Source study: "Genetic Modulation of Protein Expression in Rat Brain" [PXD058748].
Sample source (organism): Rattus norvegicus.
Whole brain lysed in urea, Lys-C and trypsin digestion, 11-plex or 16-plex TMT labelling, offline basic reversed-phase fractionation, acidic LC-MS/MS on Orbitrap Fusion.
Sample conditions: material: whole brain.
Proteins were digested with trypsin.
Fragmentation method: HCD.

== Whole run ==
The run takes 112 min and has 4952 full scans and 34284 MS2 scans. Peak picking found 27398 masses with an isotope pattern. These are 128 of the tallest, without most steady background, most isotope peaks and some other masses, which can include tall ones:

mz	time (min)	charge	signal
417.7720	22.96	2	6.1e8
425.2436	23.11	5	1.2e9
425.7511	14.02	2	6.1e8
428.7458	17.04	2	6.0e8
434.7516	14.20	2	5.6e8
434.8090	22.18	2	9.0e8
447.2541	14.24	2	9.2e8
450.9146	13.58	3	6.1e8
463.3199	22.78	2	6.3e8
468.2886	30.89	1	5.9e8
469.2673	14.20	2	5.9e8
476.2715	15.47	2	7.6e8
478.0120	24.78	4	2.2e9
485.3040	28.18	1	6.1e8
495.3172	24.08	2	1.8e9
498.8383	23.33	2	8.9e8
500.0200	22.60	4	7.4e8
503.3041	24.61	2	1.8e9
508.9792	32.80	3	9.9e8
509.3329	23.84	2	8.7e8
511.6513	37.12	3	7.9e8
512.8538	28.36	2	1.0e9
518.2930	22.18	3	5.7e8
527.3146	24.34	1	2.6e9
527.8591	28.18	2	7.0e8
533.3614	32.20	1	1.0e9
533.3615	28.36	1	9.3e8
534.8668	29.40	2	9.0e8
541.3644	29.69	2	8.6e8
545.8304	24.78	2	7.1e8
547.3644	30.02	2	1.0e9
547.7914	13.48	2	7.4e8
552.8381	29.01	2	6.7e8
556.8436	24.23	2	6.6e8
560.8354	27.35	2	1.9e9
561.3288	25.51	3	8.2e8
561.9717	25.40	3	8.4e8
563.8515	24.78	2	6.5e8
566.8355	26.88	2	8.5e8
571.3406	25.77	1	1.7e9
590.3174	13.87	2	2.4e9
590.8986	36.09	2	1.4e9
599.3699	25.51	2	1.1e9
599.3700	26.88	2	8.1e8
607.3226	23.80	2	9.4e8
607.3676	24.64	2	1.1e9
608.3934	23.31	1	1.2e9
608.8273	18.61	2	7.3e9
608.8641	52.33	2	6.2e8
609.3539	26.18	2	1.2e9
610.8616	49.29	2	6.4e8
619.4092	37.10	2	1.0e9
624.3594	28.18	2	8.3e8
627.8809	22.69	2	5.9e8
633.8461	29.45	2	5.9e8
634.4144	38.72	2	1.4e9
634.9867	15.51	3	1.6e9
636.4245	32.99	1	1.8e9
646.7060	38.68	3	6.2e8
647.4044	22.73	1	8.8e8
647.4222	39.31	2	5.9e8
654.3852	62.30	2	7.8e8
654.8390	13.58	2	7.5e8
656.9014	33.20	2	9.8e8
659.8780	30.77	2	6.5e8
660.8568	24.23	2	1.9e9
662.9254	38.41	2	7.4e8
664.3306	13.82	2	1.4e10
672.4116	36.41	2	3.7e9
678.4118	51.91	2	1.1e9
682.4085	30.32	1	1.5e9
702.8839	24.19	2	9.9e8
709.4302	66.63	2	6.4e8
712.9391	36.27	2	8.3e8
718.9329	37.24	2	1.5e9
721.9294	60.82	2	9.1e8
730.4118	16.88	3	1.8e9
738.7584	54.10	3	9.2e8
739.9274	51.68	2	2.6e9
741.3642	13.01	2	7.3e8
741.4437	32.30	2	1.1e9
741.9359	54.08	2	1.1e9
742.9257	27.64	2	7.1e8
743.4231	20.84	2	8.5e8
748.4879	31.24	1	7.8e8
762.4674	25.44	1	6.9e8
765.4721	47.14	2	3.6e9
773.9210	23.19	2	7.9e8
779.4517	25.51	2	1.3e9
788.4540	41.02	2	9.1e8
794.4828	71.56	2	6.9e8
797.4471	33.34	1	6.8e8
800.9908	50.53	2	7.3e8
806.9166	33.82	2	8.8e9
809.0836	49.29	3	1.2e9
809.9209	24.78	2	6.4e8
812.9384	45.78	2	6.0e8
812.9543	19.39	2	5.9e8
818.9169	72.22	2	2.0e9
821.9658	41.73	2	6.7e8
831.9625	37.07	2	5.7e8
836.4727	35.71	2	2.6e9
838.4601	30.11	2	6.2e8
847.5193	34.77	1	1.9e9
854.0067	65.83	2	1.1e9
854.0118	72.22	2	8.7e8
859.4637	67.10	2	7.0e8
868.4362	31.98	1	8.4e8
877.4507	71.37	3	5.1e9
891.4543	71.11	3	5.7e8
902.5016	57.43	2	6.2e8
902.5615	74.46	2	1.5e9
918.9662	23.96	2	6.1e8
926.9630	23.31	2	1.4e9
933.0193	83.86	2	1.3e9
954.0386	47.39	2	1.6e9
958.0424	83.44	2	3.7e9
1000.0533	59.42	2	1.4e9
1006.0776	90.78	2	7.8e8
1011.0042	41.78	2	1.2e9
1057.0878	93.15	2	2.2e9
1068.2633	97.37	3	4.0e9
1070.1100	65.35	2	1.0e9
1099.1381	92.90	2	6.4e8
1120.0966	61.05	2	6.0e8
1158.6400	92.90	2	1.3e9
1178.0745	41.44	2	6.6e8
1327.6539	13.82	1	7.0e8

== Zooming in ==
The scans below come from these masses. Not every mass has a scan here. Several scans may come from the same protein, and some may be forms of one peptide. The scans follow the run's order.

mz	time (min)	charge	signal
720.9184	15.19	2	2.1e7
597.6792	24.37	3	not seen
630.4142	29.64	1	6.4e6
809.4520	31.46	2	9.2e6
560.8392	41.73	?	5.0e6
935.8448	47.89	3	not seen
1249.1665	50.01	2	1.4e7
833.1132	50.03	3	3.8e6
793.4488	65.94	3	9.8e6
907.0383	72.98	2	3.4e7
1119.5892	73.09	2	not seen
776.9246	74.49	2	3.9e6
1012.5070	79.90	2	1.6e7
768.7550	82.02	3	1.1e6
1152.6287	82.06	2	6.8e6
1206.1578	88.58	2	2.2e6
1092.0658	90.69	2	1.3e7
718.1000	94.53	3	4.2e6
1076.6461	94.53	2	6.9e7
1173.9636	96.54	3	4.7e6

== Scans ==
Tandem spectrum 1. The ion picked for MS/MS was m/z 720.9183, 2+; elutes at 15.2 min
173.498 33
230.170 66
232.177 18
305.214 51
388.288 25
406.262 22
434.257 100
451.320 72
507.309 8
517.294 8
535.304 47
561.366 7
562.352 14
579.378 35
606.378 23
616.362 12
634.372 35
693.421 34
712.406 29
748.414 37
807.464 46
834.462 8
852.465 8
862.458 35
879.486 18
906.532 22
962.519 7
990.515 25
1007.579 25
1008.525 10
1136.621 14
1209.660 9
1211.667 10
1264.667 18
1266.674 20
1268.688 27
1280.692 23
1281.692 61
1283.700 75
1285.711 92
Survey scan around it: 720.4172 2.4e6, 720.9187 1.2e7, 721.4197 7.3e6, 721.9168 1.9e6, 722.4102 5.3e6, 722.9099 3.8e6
Fragment ions: 305.21 [cleaved tag]; 406.26 [a(1)]; 434.26 [b(1)]; 451.32 [y(1)]; 507.31 [a(2)]; 517.29 [b(2)-H2O]; 535.30 [b(2)]; 561.37 [y(2)-H2O]; 562.35 [y(2)-NH3]; 579.38 [y(2)]; 606.38 [a(3)]; 616.36 [b(3)-H2O]; 634.37 [b(3)]; 693.42 [y(3)]; 712.41 [p-NH3^2+]; 748.41 [b(4)]; 807.46 [y(4)]; 834.46 [a(5)]; 862.46 [b(5)]; 906.53 [y(5)]; 962.52 [a(6)]; 990.52 [b(6)]; 1007.58 [y(6)]
Peptide: [+304.2071]-ETVNNQK[+304.2071] (0.99)

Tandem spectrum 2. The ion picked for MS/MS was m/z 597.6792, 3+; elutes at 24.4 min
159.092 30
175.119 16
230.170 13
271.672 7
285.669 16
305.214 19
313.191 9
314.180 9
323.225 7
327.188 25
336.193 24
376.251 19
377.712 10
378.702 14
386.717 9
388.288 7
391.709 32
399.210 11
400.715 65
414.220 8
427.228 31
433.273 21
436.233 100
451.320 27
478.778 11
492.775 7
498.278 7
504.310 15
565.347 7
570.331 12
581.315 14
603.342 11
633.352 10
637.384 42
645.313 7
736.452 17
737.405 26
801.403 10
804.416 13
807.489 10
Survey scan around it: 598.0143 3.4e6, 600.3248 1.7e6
Fragment ions: 285.67 [b(2)^2+]; 305.21 [cleaved tag]; 327.19 [b(3)-H2O^2+]; 336.19 [b(3)^2+]; 391.71 [b(4)-H2O^2+]; 400.72 [b(4)^2+]; 427.23 [b(5)-H2O^2+]; 433.27 [b(1)]; 436.23 [b(5)^2+]; 451.32 [y(1)]; 492.78 [b(6)^2+]; 570.33 [b(2)]; 637.38 [y(3)]; 736.45 [y(4)]; 807.49 [y(5)]
Peptide: [+304.2071]-QHTEAIAVGEK[+304.2071] (0.99)

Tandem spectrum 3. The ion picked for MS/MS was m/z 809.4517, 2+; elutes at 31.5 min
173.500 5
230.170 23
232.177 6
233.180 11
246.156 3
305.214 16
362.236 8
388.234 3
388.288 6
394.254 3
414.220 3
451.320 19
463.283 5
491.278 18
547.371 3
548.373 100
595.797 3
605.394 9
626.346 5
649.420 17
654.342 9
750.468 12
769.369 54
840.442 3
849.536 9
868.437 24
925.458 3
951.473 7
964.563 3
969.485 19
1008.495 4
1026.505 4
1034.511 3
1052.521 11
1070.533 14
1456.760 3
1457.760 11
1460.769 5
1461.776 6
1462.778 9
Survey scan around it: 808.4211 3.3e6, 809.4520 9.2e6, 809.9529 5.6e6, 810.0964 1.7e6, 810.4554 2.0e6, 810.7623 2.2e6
Fragment ions: 305.21 [cleaved tag]; 362.24 [b(1)]; 451.32 [y(1)]; 463.28 [a(2)]; 491.28 [b(2)]; 548.37 [y(2)]; 626.35 [a(3)]; 649.42 [y(3)]; 654.34 [b(3)]; 750.47 [y(4)]; 769.37 [b(4)]; 840.44 [a(5)]; 849.54 [y(5)]; 868.44 [b(5)]; 951.47 [b(6)-H2O]; 964.56 [y(6)]; 969.49 [b(6)]; 1052.52 [b(7)-H2O]; 1070.53 [b(7)]
Peptide: [+304.2071]-GEYDVTTPK[+304.2071] (0.99)

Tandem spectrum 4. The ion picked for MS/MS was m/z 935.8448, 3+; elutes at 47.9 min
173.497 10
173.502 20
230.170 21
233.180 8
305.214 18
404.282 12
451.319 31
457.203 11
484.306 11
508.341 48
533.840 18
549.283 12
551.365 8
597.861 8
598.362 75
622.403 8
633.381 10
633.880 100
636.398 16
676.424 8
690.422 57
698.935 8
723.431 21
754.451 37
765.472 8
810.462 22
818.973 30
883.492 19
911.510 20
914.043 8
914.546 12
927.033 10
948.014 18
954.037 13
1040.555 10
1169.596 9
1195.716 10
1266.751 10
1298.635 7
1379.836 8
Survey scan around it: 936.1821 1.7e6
Fragment ions: 305.21 [cleaved tag]; 451.32 [y(1)]; 484.31 [b(3)^2+]; 508.34 [y(2)]; 533.84 [b(4)^2+]; 598.36 [b(5)^2+]; 633.88 [b(6)^2+]; 636.40 [y(3)]; 690.42 [b(7)^2+]; 723.43 [y(4)]; 754.45 [b(8)^2+]; 810.46 [y(5)]; 818.97 [b(9)^2+]; 883.49 [b(10)^2+]; 911.51 [y(6)]; 948.01 [b(11)^2+]; 1040.56 [y(7)]; 1169.60 [y(8)]; 1195.72 [b(5)]; 1266.75 [b(6)]; 1298.64 [y(9)]; 1379.84 [b(7)]
Peptide: [+304.2071]-K[+304.2071]ETVEAIQEEETSSQGK[+304.2071] (0.99)

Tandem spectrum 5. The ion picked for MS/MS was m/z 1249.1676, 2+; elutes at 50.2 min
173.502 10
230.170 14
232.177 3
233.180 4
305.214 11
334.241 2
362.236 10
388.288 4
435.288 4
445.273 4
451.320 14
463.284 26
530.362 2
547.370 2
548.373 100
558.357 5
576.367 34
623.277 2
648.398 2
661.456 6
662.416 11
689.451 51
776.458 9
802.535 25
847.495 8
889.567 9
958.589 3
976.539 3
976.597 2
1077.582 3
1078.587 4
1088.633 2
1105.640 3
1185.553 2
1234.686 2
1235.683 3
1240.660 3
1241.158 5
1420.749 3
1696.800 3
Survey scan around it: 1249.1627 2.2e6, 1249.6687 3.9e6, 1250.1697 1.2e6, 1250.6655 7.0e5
Fragment ions: 305.21 [cleaved tag]; 334.24 [a(1)]; 362.24 [b(1)]; 435.29 [a(2)]; 445.27 [b(2)-H2O]; 451.32 [y(1)]; 463.28 [b(2)]; 530.36 [y(2)-H2O]; 548.37 [y(2)]; 558.36 [b(3)-H2O]; 576.37 [b(3)]; 661.46 [a(4)]; 662.42 [y(3)]; 689.45 [b(4)]; 776.46 [y(4)]; 802.54 [b(5)]; 847.50 [y(5)]; 889.57 [b(6)]; 958.59 [b(7)-H2O]; 976.54 [y(6)]; 976.60 [b(7)]; 1077.58 [y(7)]; 1078.59 [y(7) isotope]; 1105.64 [b(8)]; 1234.69 [b(9)]; 1235.68 [b(9) isotope]; 1240.66 [p-NH3^2+]; 1241.16 [p-NH3^2+ isotope]; 1420.75 [b(11)]
Peptide: [+304.2071]-GTILISSEEGETEANNPK[+304.2071] (0.99)

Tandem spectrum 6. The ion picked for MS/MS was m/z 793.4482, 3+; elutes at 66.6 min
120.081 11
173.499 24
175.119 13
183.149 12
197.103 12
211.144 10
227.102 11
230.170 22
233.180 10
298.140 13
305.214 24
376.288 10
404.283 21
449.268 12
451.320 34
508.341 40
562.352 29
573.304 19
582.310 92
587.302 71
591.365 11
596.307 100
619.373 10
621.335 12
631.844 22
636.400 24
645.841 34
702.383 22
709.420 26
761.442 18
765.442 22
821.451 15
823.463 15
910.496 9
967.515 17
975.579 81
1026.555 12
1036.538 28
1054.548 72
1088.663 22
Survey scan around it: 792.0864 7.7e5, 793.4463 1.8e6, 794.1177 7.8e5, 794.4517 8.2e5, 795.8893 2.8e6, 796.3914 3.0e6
Fragment ions: 120.08 [F immonium]; 183.15 [internal LP-CO]; 211.14 [internal LP]; 305.21 [cleaved tag]; 449.27 [b(2)]; 451.32 [y(1)]; 508.34 [y(2)]; 562.35 [b(3)]; 587.30 [b(9)-H2O^2+]; 596.31 [b(9)^2+]; 619.37 [y(3)-NH3]; 636.40 [y(3)]; 645.84 [b(10)^2+]; 702.38 [b(11)^2+]; 709.42 [b(4)]; 765.44 [y(4)]; 823.46 [b(5)]; 910.50 [b(6)]; 967.52 [b(7)]; 975.58 [y(6)]; 1026.56 [a(8)]; 1036.54 [b(8)-H2O]; 1054.55 [b(8)]; 1088.66 [y(7)]
Peptide: [+304.2071]-GSIFNSGSHVLPLEQGK[+304.2071] (0.99)

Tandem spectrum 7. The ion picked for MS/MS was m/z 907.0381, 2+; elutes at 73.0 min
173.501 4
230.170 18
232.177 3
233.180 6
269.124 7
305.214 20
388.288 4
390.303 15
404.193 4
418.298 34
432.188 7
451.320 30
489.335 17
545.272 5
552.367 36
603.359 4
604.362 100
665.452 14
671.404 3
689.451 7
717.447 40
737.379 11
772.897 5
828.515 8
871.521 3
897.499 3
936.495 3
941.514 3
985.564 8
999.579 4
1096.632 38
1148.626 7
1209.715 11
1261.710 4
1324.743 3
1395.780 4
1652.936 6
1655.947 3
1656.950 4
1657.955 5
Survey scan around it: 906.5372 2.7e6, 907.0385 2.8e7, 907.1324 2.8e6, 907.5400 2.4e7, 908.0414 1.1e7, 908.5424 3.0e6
Fragment ions: 269.12 [internal PGN]; 305.21 [cleaved tag]; 390.30 [a(1)]; 418.30 [b(1)]; 432.19 [internal PGNY]; 451.32 [y(1)]; 489.34 [b(2)]; 545.27 [internal PGNYI]; 552.37 [y(2)]; 604.36 [b(3)]; 665.45 [y(3)]; 689.45 [a(4)]; 717.45 [b(4)]; 828.52 [y(4)]; 871.52 [b(6)]; 985.56 [b(7)]; 999.58 [y(6)]; 1096.63 [y(7)]; 1148.63 [b(8)]; 1209.72 [y(8)]; 1261.71 [b(9)]; 1324.74 [y(9)]; 1395.78 [y(10)]
Peptide: [+304.2071]-LADLPGNYITK[+304.2071] (0.99)

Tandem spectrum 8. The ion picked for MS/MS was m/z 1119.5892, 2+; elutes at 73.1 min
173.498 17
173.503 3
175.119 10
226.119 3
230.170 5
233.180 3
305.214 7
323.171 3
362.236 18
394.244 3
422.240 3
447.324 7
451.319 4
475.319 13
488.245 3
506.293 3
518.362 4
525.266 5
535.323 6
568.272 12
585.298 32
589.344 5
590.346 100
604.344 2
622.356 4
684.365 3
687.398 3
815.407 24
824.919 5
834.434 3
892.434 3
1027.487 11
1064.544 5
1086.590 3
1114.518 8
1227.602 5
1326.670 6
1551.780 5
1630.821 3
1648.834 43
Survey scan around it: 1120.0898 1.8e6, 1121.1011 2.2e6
Fragment ions: 175.12 [y(1)]; 226.12 [internal PQ]; 305.21 [cleaved tag]; 323.17 [internal PPQ]; 362.24 [b(1)]; 422.24 [internal PPQV]; 447.32 [a(2)]; 475.32 [b(2)]; 488.25 [y(4)]; 535.32 [internal PPQVL]; 568.27 [y(5)-NH3]; 585.30 [y(5)]; 590.35 [b(3)]; 622.36 [internal PPQVLS]; 684.37 [y(6)]; 687.40 [b(4)]; 815.41 [y(7)]; 824.92 [y(15)^2+]; 1027.49 [y(9)]; 1114.52 [y(10)]; 1227.60 [y(11)]; 1326.67 [y(12)]; 1551.78 [y(14)]; 1630.82 [y(15)-H2O]; 1648.83 [y(15)]
Peptide: [+304.2071]-GIDPPQVLSPDMVPPSER (0.99)

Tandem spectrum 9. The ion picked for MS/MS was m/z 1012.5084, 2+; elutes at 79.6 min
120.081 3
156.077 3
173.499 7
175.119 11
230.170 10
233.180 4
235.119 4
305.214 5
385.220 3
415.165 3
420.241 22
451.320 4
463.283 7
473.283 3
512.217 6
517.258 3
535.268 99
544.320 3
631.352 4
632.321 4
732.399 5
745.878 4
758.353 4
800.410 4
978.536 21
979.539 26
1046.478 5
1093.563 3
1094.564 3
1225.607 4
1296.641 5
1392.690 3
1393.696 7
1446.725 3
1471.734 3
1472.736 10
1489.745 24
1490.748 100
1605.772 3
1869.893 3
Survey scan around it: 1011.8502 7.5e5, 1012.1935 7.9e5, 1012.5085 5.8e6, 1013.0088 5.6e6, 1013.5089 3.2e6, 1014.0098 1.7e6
Fragment ions: 120.08 [F immonium]; 175.12 [y(1)]; 305.21 [cleaved tag]; 385.22 [y(3)-NH3]; 415.17 [internal PAMD]; 420.24 [b(1)]; 473.28 [y(4)]; 512.22 [internal PPAMD]; 517.26 [b(2)-H2O]; 535.27 [b(2)]; 544.32 [y(5)]; 631.35 [y(6)]; 632.32 [b(3)]; 732.40 [y(7)]; 800.41 [b(5)]; 978.54 [y(9)]; 1046.48 [b(7)]; 1093.56 [y(10)]; 1094.56 [y(10) isotope]; 1392.69 [y(13)]; 1471.73 [y(14)-H2O]; 1489.75 [y(14)]
Peptide: [+304.2071]-DDPPAMDFVTSAANLR (0.99)

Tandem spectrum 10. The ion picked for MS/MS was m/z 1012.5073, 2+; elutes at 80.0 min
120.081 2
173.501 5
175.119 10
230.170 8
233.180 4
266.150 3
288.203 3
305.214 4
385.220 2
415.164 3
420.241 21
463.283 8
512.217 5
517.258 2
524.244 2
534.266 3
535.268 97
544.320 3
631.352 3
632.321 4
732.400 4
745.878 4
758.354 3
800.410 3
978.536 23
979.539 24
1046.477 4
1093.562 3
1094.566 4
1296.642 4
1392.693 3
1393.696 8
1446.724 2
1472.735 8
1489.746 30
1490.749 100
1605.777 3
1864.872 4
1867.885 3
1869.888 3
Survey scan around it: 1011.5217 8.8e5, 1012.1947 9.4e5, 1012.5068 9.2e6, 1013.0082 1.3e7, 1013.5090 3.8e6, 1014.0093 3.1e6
The same precursor as scan 9 and at about the same time. Recurring here: scan 9's y(1), y(5), y(6), y(7), y(9), y(10), y(13) and y(14).
Fragment ions: 120.08 [F immonium]; 175.12 [y(1)]; 266.15 [internal PPA]; 288.20 [y(2)]; 305.21 [cleaved tag]; 385.22 [y(3)-NH3]; 415.16 [internal PAMD]; 420.24 [b(1)]; 512.22 [internal PPAMD]; 517.26 [b(2)-H2O]; 535.27 [b(2)]; 544.32 [y(5)]; 631.35 [y(6)]; 632.32 [b(3)]; 732.40 [y(7)]; 800.41 [b(5)]; 978.54 [y(9)]; 979.54 [y(9) isotope]; 1046.48 [b(7)]; 1093.56 [y(10)]; 1094.57 [y(10) isotope]; 1392.69 [y(13)]; 1489.75 [y(14)]
Peptide: [+304.2071]-DDPPAMDFVTSAANLR (0.99)

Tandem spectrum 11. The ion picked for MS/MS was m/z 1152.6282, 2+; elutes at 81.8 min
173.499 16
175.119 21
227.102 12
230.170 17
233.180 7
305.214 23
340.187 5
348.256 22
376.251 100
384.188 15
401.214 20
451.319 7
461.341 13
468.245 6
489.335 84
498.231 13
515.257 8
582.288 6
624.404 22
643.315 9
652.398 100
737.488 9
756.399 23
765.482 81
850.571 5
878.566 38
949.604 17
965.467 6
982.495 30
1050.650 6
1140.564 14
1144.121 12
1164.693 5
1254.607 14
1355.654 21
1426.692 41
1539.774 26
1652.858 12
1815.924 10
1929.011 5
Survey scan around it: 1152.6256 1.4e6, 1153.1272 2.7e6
Fragment ions: 175.12 [y(1)]; 227.10 [internal PE]; 305.21 [cleaved tag]; 340.19 [internal PEL]; 348.26 [a(1)]; 376.25 [b(1)]; 384.19 [y(3)-NH3]; 401.21 [y(3)]; 461.34 [a(2)]; 468.25 [internal PELQ]; 489.34 [b(2)]; 498.23 [y(4)-NH3]; 515.26 [y(4)]; 582.29 [internal PELQN]; 624.40 [a(3)]; 643.32 [y(5)]; 652.40 [b(3)]; 737.49 [a(4)]; 756.40 [y(6)]; 765.48 [b(4)]; 850.57 [a(5)]; 878.57 [b(5)]; 949.60 [b(6)]; 965.47 [y(8)-NH3]; 982.50 [y(8)]; 1050.65 [b(7)]; 1140.56 [y(10)]; 1144.12 [p-NH3^2+]; 1164.69 [b(8)]; 1254.61 [y(11)]; 1355.65 [y(12)]; 1426.69 [y(13)]; 1539.77 [y(14)]; 1652.86 [y(15)]; 1815.92 [y(16)]; 1929.01 [y(17)]
Peptide: [+304.2071]-ALYLIATNGTPELQNPER (0.99)

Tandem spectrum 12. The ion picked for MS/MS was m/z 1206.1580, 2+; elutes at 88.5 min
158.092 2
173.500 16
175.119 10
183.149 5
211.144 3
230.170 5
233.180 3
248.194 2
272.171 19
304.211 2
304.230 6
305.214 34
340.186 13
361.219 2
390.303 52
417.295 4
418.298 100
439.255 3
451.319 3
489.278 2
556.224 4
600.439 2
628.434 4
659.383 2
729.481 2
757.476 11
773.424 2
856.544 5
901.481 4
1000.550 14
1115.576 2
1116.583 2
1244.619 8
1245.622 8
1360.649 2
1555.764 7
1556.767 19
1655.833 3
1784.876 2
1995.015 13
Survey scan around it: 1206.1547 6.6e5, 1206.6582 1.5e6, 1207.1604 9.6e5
Fragment ions: 158.09 [y(1)-NH3]; 175.12 [y(1)]; 183.15 [internal PL-CO]; 211.14 [internal PL]; 305.21 [cleaved tag]; 340.19 [internal PLE]; 361.22 [y(3)]; 390.30 [a(1)]; 418.30 [b(1)]; 439.26 [internal PLEV]; 489.28 [y(4)]; 556.22 [internal PVDED]; 600.44 [a(3)]; 628.43 [b(3)]; 659.38 [y(6)]; 729.48 [a(4)]; 757.48 [b(4)]; 773.42 [y(7)]; 856.54 [b(5)]; 901.48 [y(9)]; 1000.55 [y(10)]; 1115.58 [y(11)]; 1116.58 [y(11) isotope]; 1244.62 [y(12)]; 1245.62 [y(12) isotope]; 1555.76 [y(15)]
Peptide: [+304.2071]-IPLEVPVDEDVGANGLQSVR (0.99)

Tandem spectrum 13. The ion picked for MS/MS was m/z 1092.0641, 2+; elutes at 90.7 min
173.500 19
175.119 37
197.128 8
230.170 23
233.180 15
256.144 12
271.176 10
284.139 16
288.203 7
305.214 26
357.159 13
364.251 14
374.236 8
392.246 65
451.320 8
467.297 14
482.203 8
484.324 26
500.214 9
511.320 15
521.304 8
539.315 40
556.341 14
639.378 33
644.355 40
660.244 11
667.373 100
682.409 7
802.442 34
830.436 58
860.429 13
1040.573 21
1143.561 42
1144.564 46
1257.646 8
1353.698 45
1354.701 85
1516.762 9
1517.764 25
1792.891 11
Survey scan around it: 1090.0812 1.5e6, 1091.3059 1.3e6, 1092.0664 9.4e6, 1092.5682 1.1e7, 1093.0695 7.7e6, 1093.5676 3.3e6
Fragment ions: 175.12 [y(1)]; 197.13 [internal PV]; 256.14 [internal PW-CO]; 271.18 [y(2)-NH3]; 284.14 [internal PW]; 288.20 [y(2)]; 305.21 [cleaved tag]; 357.16 [internal C[+57.0215]PV]; 364.25 [a(1)]; 392.25 [b(1)]; 467.30 [y(4)-NH3]; 484.32 [y(4)]; 500.21 [internal PWSE]; 511.32 [a(2)]; 521.30 [b(2)-H2O]; 539.32 [b(2)]; 639.38 [a(3)]; 644.36 [y(5)]; 660.24 [internal PWSEC[+57.0215]]; 667.37 [b(3)]; 802.44 [a(4)]; 830.44 [b(4)]; 860.43 [y(7)]; 1040.57 [b(6)]; 1143.56 [y(9)]; 1144.56 [y(9) isotope]; 1353.70 [y(11)]; 1516.76 [y(12)]
Peptide: [+304.2071]-SFQYPLPWSEC[+57.0215]PVIR (0.99)

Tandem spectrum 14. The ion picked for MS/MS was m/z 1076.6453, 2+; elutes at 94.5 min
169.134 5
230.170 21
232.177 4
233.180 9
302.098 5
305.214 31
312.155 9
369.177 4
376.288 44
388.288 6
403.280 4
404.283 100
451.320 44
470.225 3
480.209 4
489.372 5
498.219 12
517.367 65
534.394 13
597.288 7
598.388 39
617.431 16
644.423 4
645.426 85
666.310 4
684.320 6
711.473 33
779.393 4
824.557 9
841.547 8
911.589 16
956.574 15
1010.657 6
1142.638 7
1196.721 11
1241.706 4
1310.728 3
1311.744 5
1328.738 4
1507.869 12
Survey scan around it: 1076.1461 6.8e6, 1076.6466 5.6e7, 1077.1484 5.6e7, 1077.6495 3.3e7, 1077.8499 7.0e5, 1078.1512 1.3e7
Fragment ions: 302.10 [internal DGE]; 305.21 [cleaved tag]; 312.16 [internal PVD]; 369.18 [internal PVDG]; 376.29 [a(1)]; 404.28 [b(1)]; 451.32 [y(1)]; 489.37 [a(2)]; 498.22 [internal PVDGE]; 517.37 [b(2)]; 597.29 [internal PVDGEV]; 598.39 [y(2)]; 617.43 [a(3)]; 645.43 [b(3)]; 711.47 [y(3)]; 824.56 [y(4)]; 841.55 [b(5)]; 911.59 [y(5)]; 956.57 [b(6)]; 1010.66 [y(6)]; 1142.64 [b(8)]; 1196.72 [y(8)]; 1241.71 [b(9)]; 1310.73 [b(10)-H2O]; 1311.74 [y(9)]; 1328.74 [b(10)]; 1507.87 [y(11)]
Peptide: [+304.2071]-VLQPVDGEVSILFK[+304.2071] (0.99)

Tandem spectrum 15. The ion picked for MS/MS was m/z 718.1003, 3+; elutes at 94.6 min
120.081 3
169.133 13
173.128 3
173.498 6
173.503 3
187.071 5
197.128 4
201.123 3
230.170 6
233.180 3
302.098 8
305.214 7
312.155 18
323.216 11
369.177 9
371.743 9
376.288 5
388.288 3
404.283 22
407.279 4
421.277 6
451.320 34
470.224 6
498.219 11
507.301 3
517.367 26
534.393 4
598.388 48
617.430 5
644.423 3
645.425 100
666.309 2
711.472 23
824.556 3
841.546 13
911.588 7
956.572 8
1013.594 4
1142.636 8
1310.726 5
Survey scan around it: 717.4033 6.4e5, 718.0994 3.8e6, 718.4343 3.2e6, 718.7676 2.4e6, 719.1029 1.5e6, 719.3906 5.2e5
Same neutral mass as scan 14, in a different charge state and at about the same time. Shared peaks include scan 14's b(5), b(6), b(8), y(1), y(2), y(3), y(4) and y(5).
Fragment ions: 120.08 [F immonium]; 169.13 [internal PV-CO]; 173.13 [internal SI-CO]; 187.07 [internal GE]; 197.13 [internal PV]; 201.12 [internal SI]; 302.10 [internal DGE]; 305.21 [cleaved tag]; 312.16 [internal PVD]; 369.18 [internal PVDG]; 376.29 [a(1)]; 404.28 [b(1)]; 451.32 [y(1)]; 498.22 [internal PVDGE]; 517.37 [b(2)]; 598.39 [y(2)]; 617.43 [a(3)]; 645.43 [b(3)]; 711.47 [y(3)]; 824.56 [y(4)]; 841.55 [b(5)]; 911.59 [y(5)]; 956.57 [b(6)]; 1013.59 [b(7)]; 1142.64 [b(8)]; 1310.73 [b(10)-H2O]
Peptide: [+304.2071]-VLQPVDGEVSILFK[+304.2071] (0.99)

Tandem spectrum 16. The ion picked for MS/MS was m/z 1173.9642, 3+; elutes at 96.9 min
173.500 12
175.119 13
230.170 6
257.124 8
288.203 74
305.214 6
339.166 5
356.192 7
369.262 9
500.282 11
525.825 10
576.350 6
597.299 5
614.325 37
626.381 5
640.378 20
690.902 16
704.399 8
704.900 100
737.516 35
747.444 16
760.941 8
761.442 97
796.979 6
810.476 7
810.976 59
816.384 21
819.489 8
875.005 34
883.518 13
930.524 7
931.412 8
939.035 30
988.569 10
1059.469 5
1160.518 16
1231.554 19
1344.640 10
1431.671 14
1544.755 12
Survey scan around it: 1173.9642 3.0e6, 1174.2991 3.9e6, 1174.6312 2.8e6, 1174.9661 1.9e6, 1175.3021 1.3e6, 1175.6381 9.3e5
Fragment ions: 175.12 [y(1)]; 257.12 [internal QQ]; 288.20 [y(2)]; 305.21 [cleaved tag]; 356.19 [internal VQQ]; 369.26 [b(1)^2+]; 500.28 [y(4)]; 525.83 [b(4)^2+]; 576.35 [b(5)^2+]; 597.30 [y(5)-NH3]; 614.33 [y(5)]; 640.38 [b(6)^2+]; 704.90 [b(7)^2+]; 737.52 [b(1)]; 761.44 [b(8)^2+]; 810.98 [b(9)^2+]; 816.38 [y(7)]; 875.01 [b(10)^2+]; 930.52 [b(11)-NH3^2+]; 931.41 [y(8)]; 939.04 [b(11)^2+]; 988.57 [b(12)^2+]; 1059.47 [y(9)]; 1160.52 [y(10)]; 1231.55 [y(11)]; 1344.64 [y(12)]; 1431.67 [y(13)]; 1544.76 [y(14)]
Peptide: [+304.2071]-K[+304.2071]PSETQELVQQVLSLATQDSDNPDLR (0.99)

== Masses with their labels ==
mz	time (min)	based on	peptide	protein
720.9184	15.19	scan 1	[+304.2071]-ETVNNQK[+304.2071]	Pak3
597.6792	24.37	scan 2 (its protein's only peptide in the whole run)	[+304.2071]-QHTEAIAVGEK[+304.2071]	Cnot10 (rests on one peptide)
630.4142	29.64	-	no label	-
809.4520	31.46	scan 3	[+304.2071]-GEYDVTTPK[+304.2071]	Ahnak
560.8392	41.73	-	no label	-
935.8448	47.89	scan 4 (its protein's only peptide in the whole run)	[+304.2071]-K[+304.2071]ETVEAIQEEETSSQGK[+304.2071]	Dock11 (rests on one peptide)
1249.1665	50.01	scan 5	[+304.2071]-GTILISSEEGETEANNPK[+304.2071]	Uba2
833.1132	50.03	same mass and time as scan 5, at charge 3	[+304.2071]-GTILISSEEGETEANNPK[+304.2071]	Uba2
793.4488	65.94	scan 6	[+304.2071]-GSIFNSGSHVLPLEQGK[+304.2071]	A1m
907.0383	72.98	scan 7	[+304.2071]-LADLPGNYITK[+304.2071]	A1m
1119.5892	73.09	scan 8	[+304.2071]-GIDPPQVLSPDMVPPSER	Eps15l1
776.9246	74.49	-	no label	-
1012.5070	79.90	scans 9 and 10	[+304.2071]-DDPPAMDFVTSAANLR	Uba2
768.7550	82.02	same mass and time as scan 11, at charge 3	[+304.2071]-ALYLIATNGTPELQNPER	Pak3
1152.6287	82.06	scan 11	[+304.2071]-ALYLIATNGTPELQNPER	Pak3
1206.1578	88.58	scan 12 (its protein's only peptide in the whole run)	[+304.2071]-IPLEVPVDEDVGANGLQSVR	Pcdh8 (rests on one peptide)
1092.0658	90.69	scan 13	[+304.2071]-SFQYPLPWSEC[+57.0215]PVIR	Slc6a17
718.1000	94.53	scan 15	[+304.2071]-VLQPVDGEVSILFK[+304.2071]	Alcam
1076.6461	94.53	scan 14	[+304.2071]-VLQPVDGEVSILFK[+304.2071]	Alcam
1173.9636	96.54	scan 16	[+304.2071]-K[+304.2071]PSETQELVQQVLSLATQDSDNPDLR	Ap2b1

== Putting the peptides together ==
- Scans 1 and 11: 2 peptides of Serine/threonine-protein kinase PAK 3 (Pak3, Q62829). These scans cover residues 130-136 and 470-487 of its 544 residues.
- Scans 5, 9 and 10: 2 peptides of SUMO-activating enzyme subunit 2 (Uba2, B1WC32). These scans cover residues 346-361 and 486-503 of its 639 residues.
- Scans 6 and 7: 2 peptides of Alpha-1-macroglobulin (A1m, Q63041). These scans cover residues 502-518 and 1328-1338 of its 1500 residues.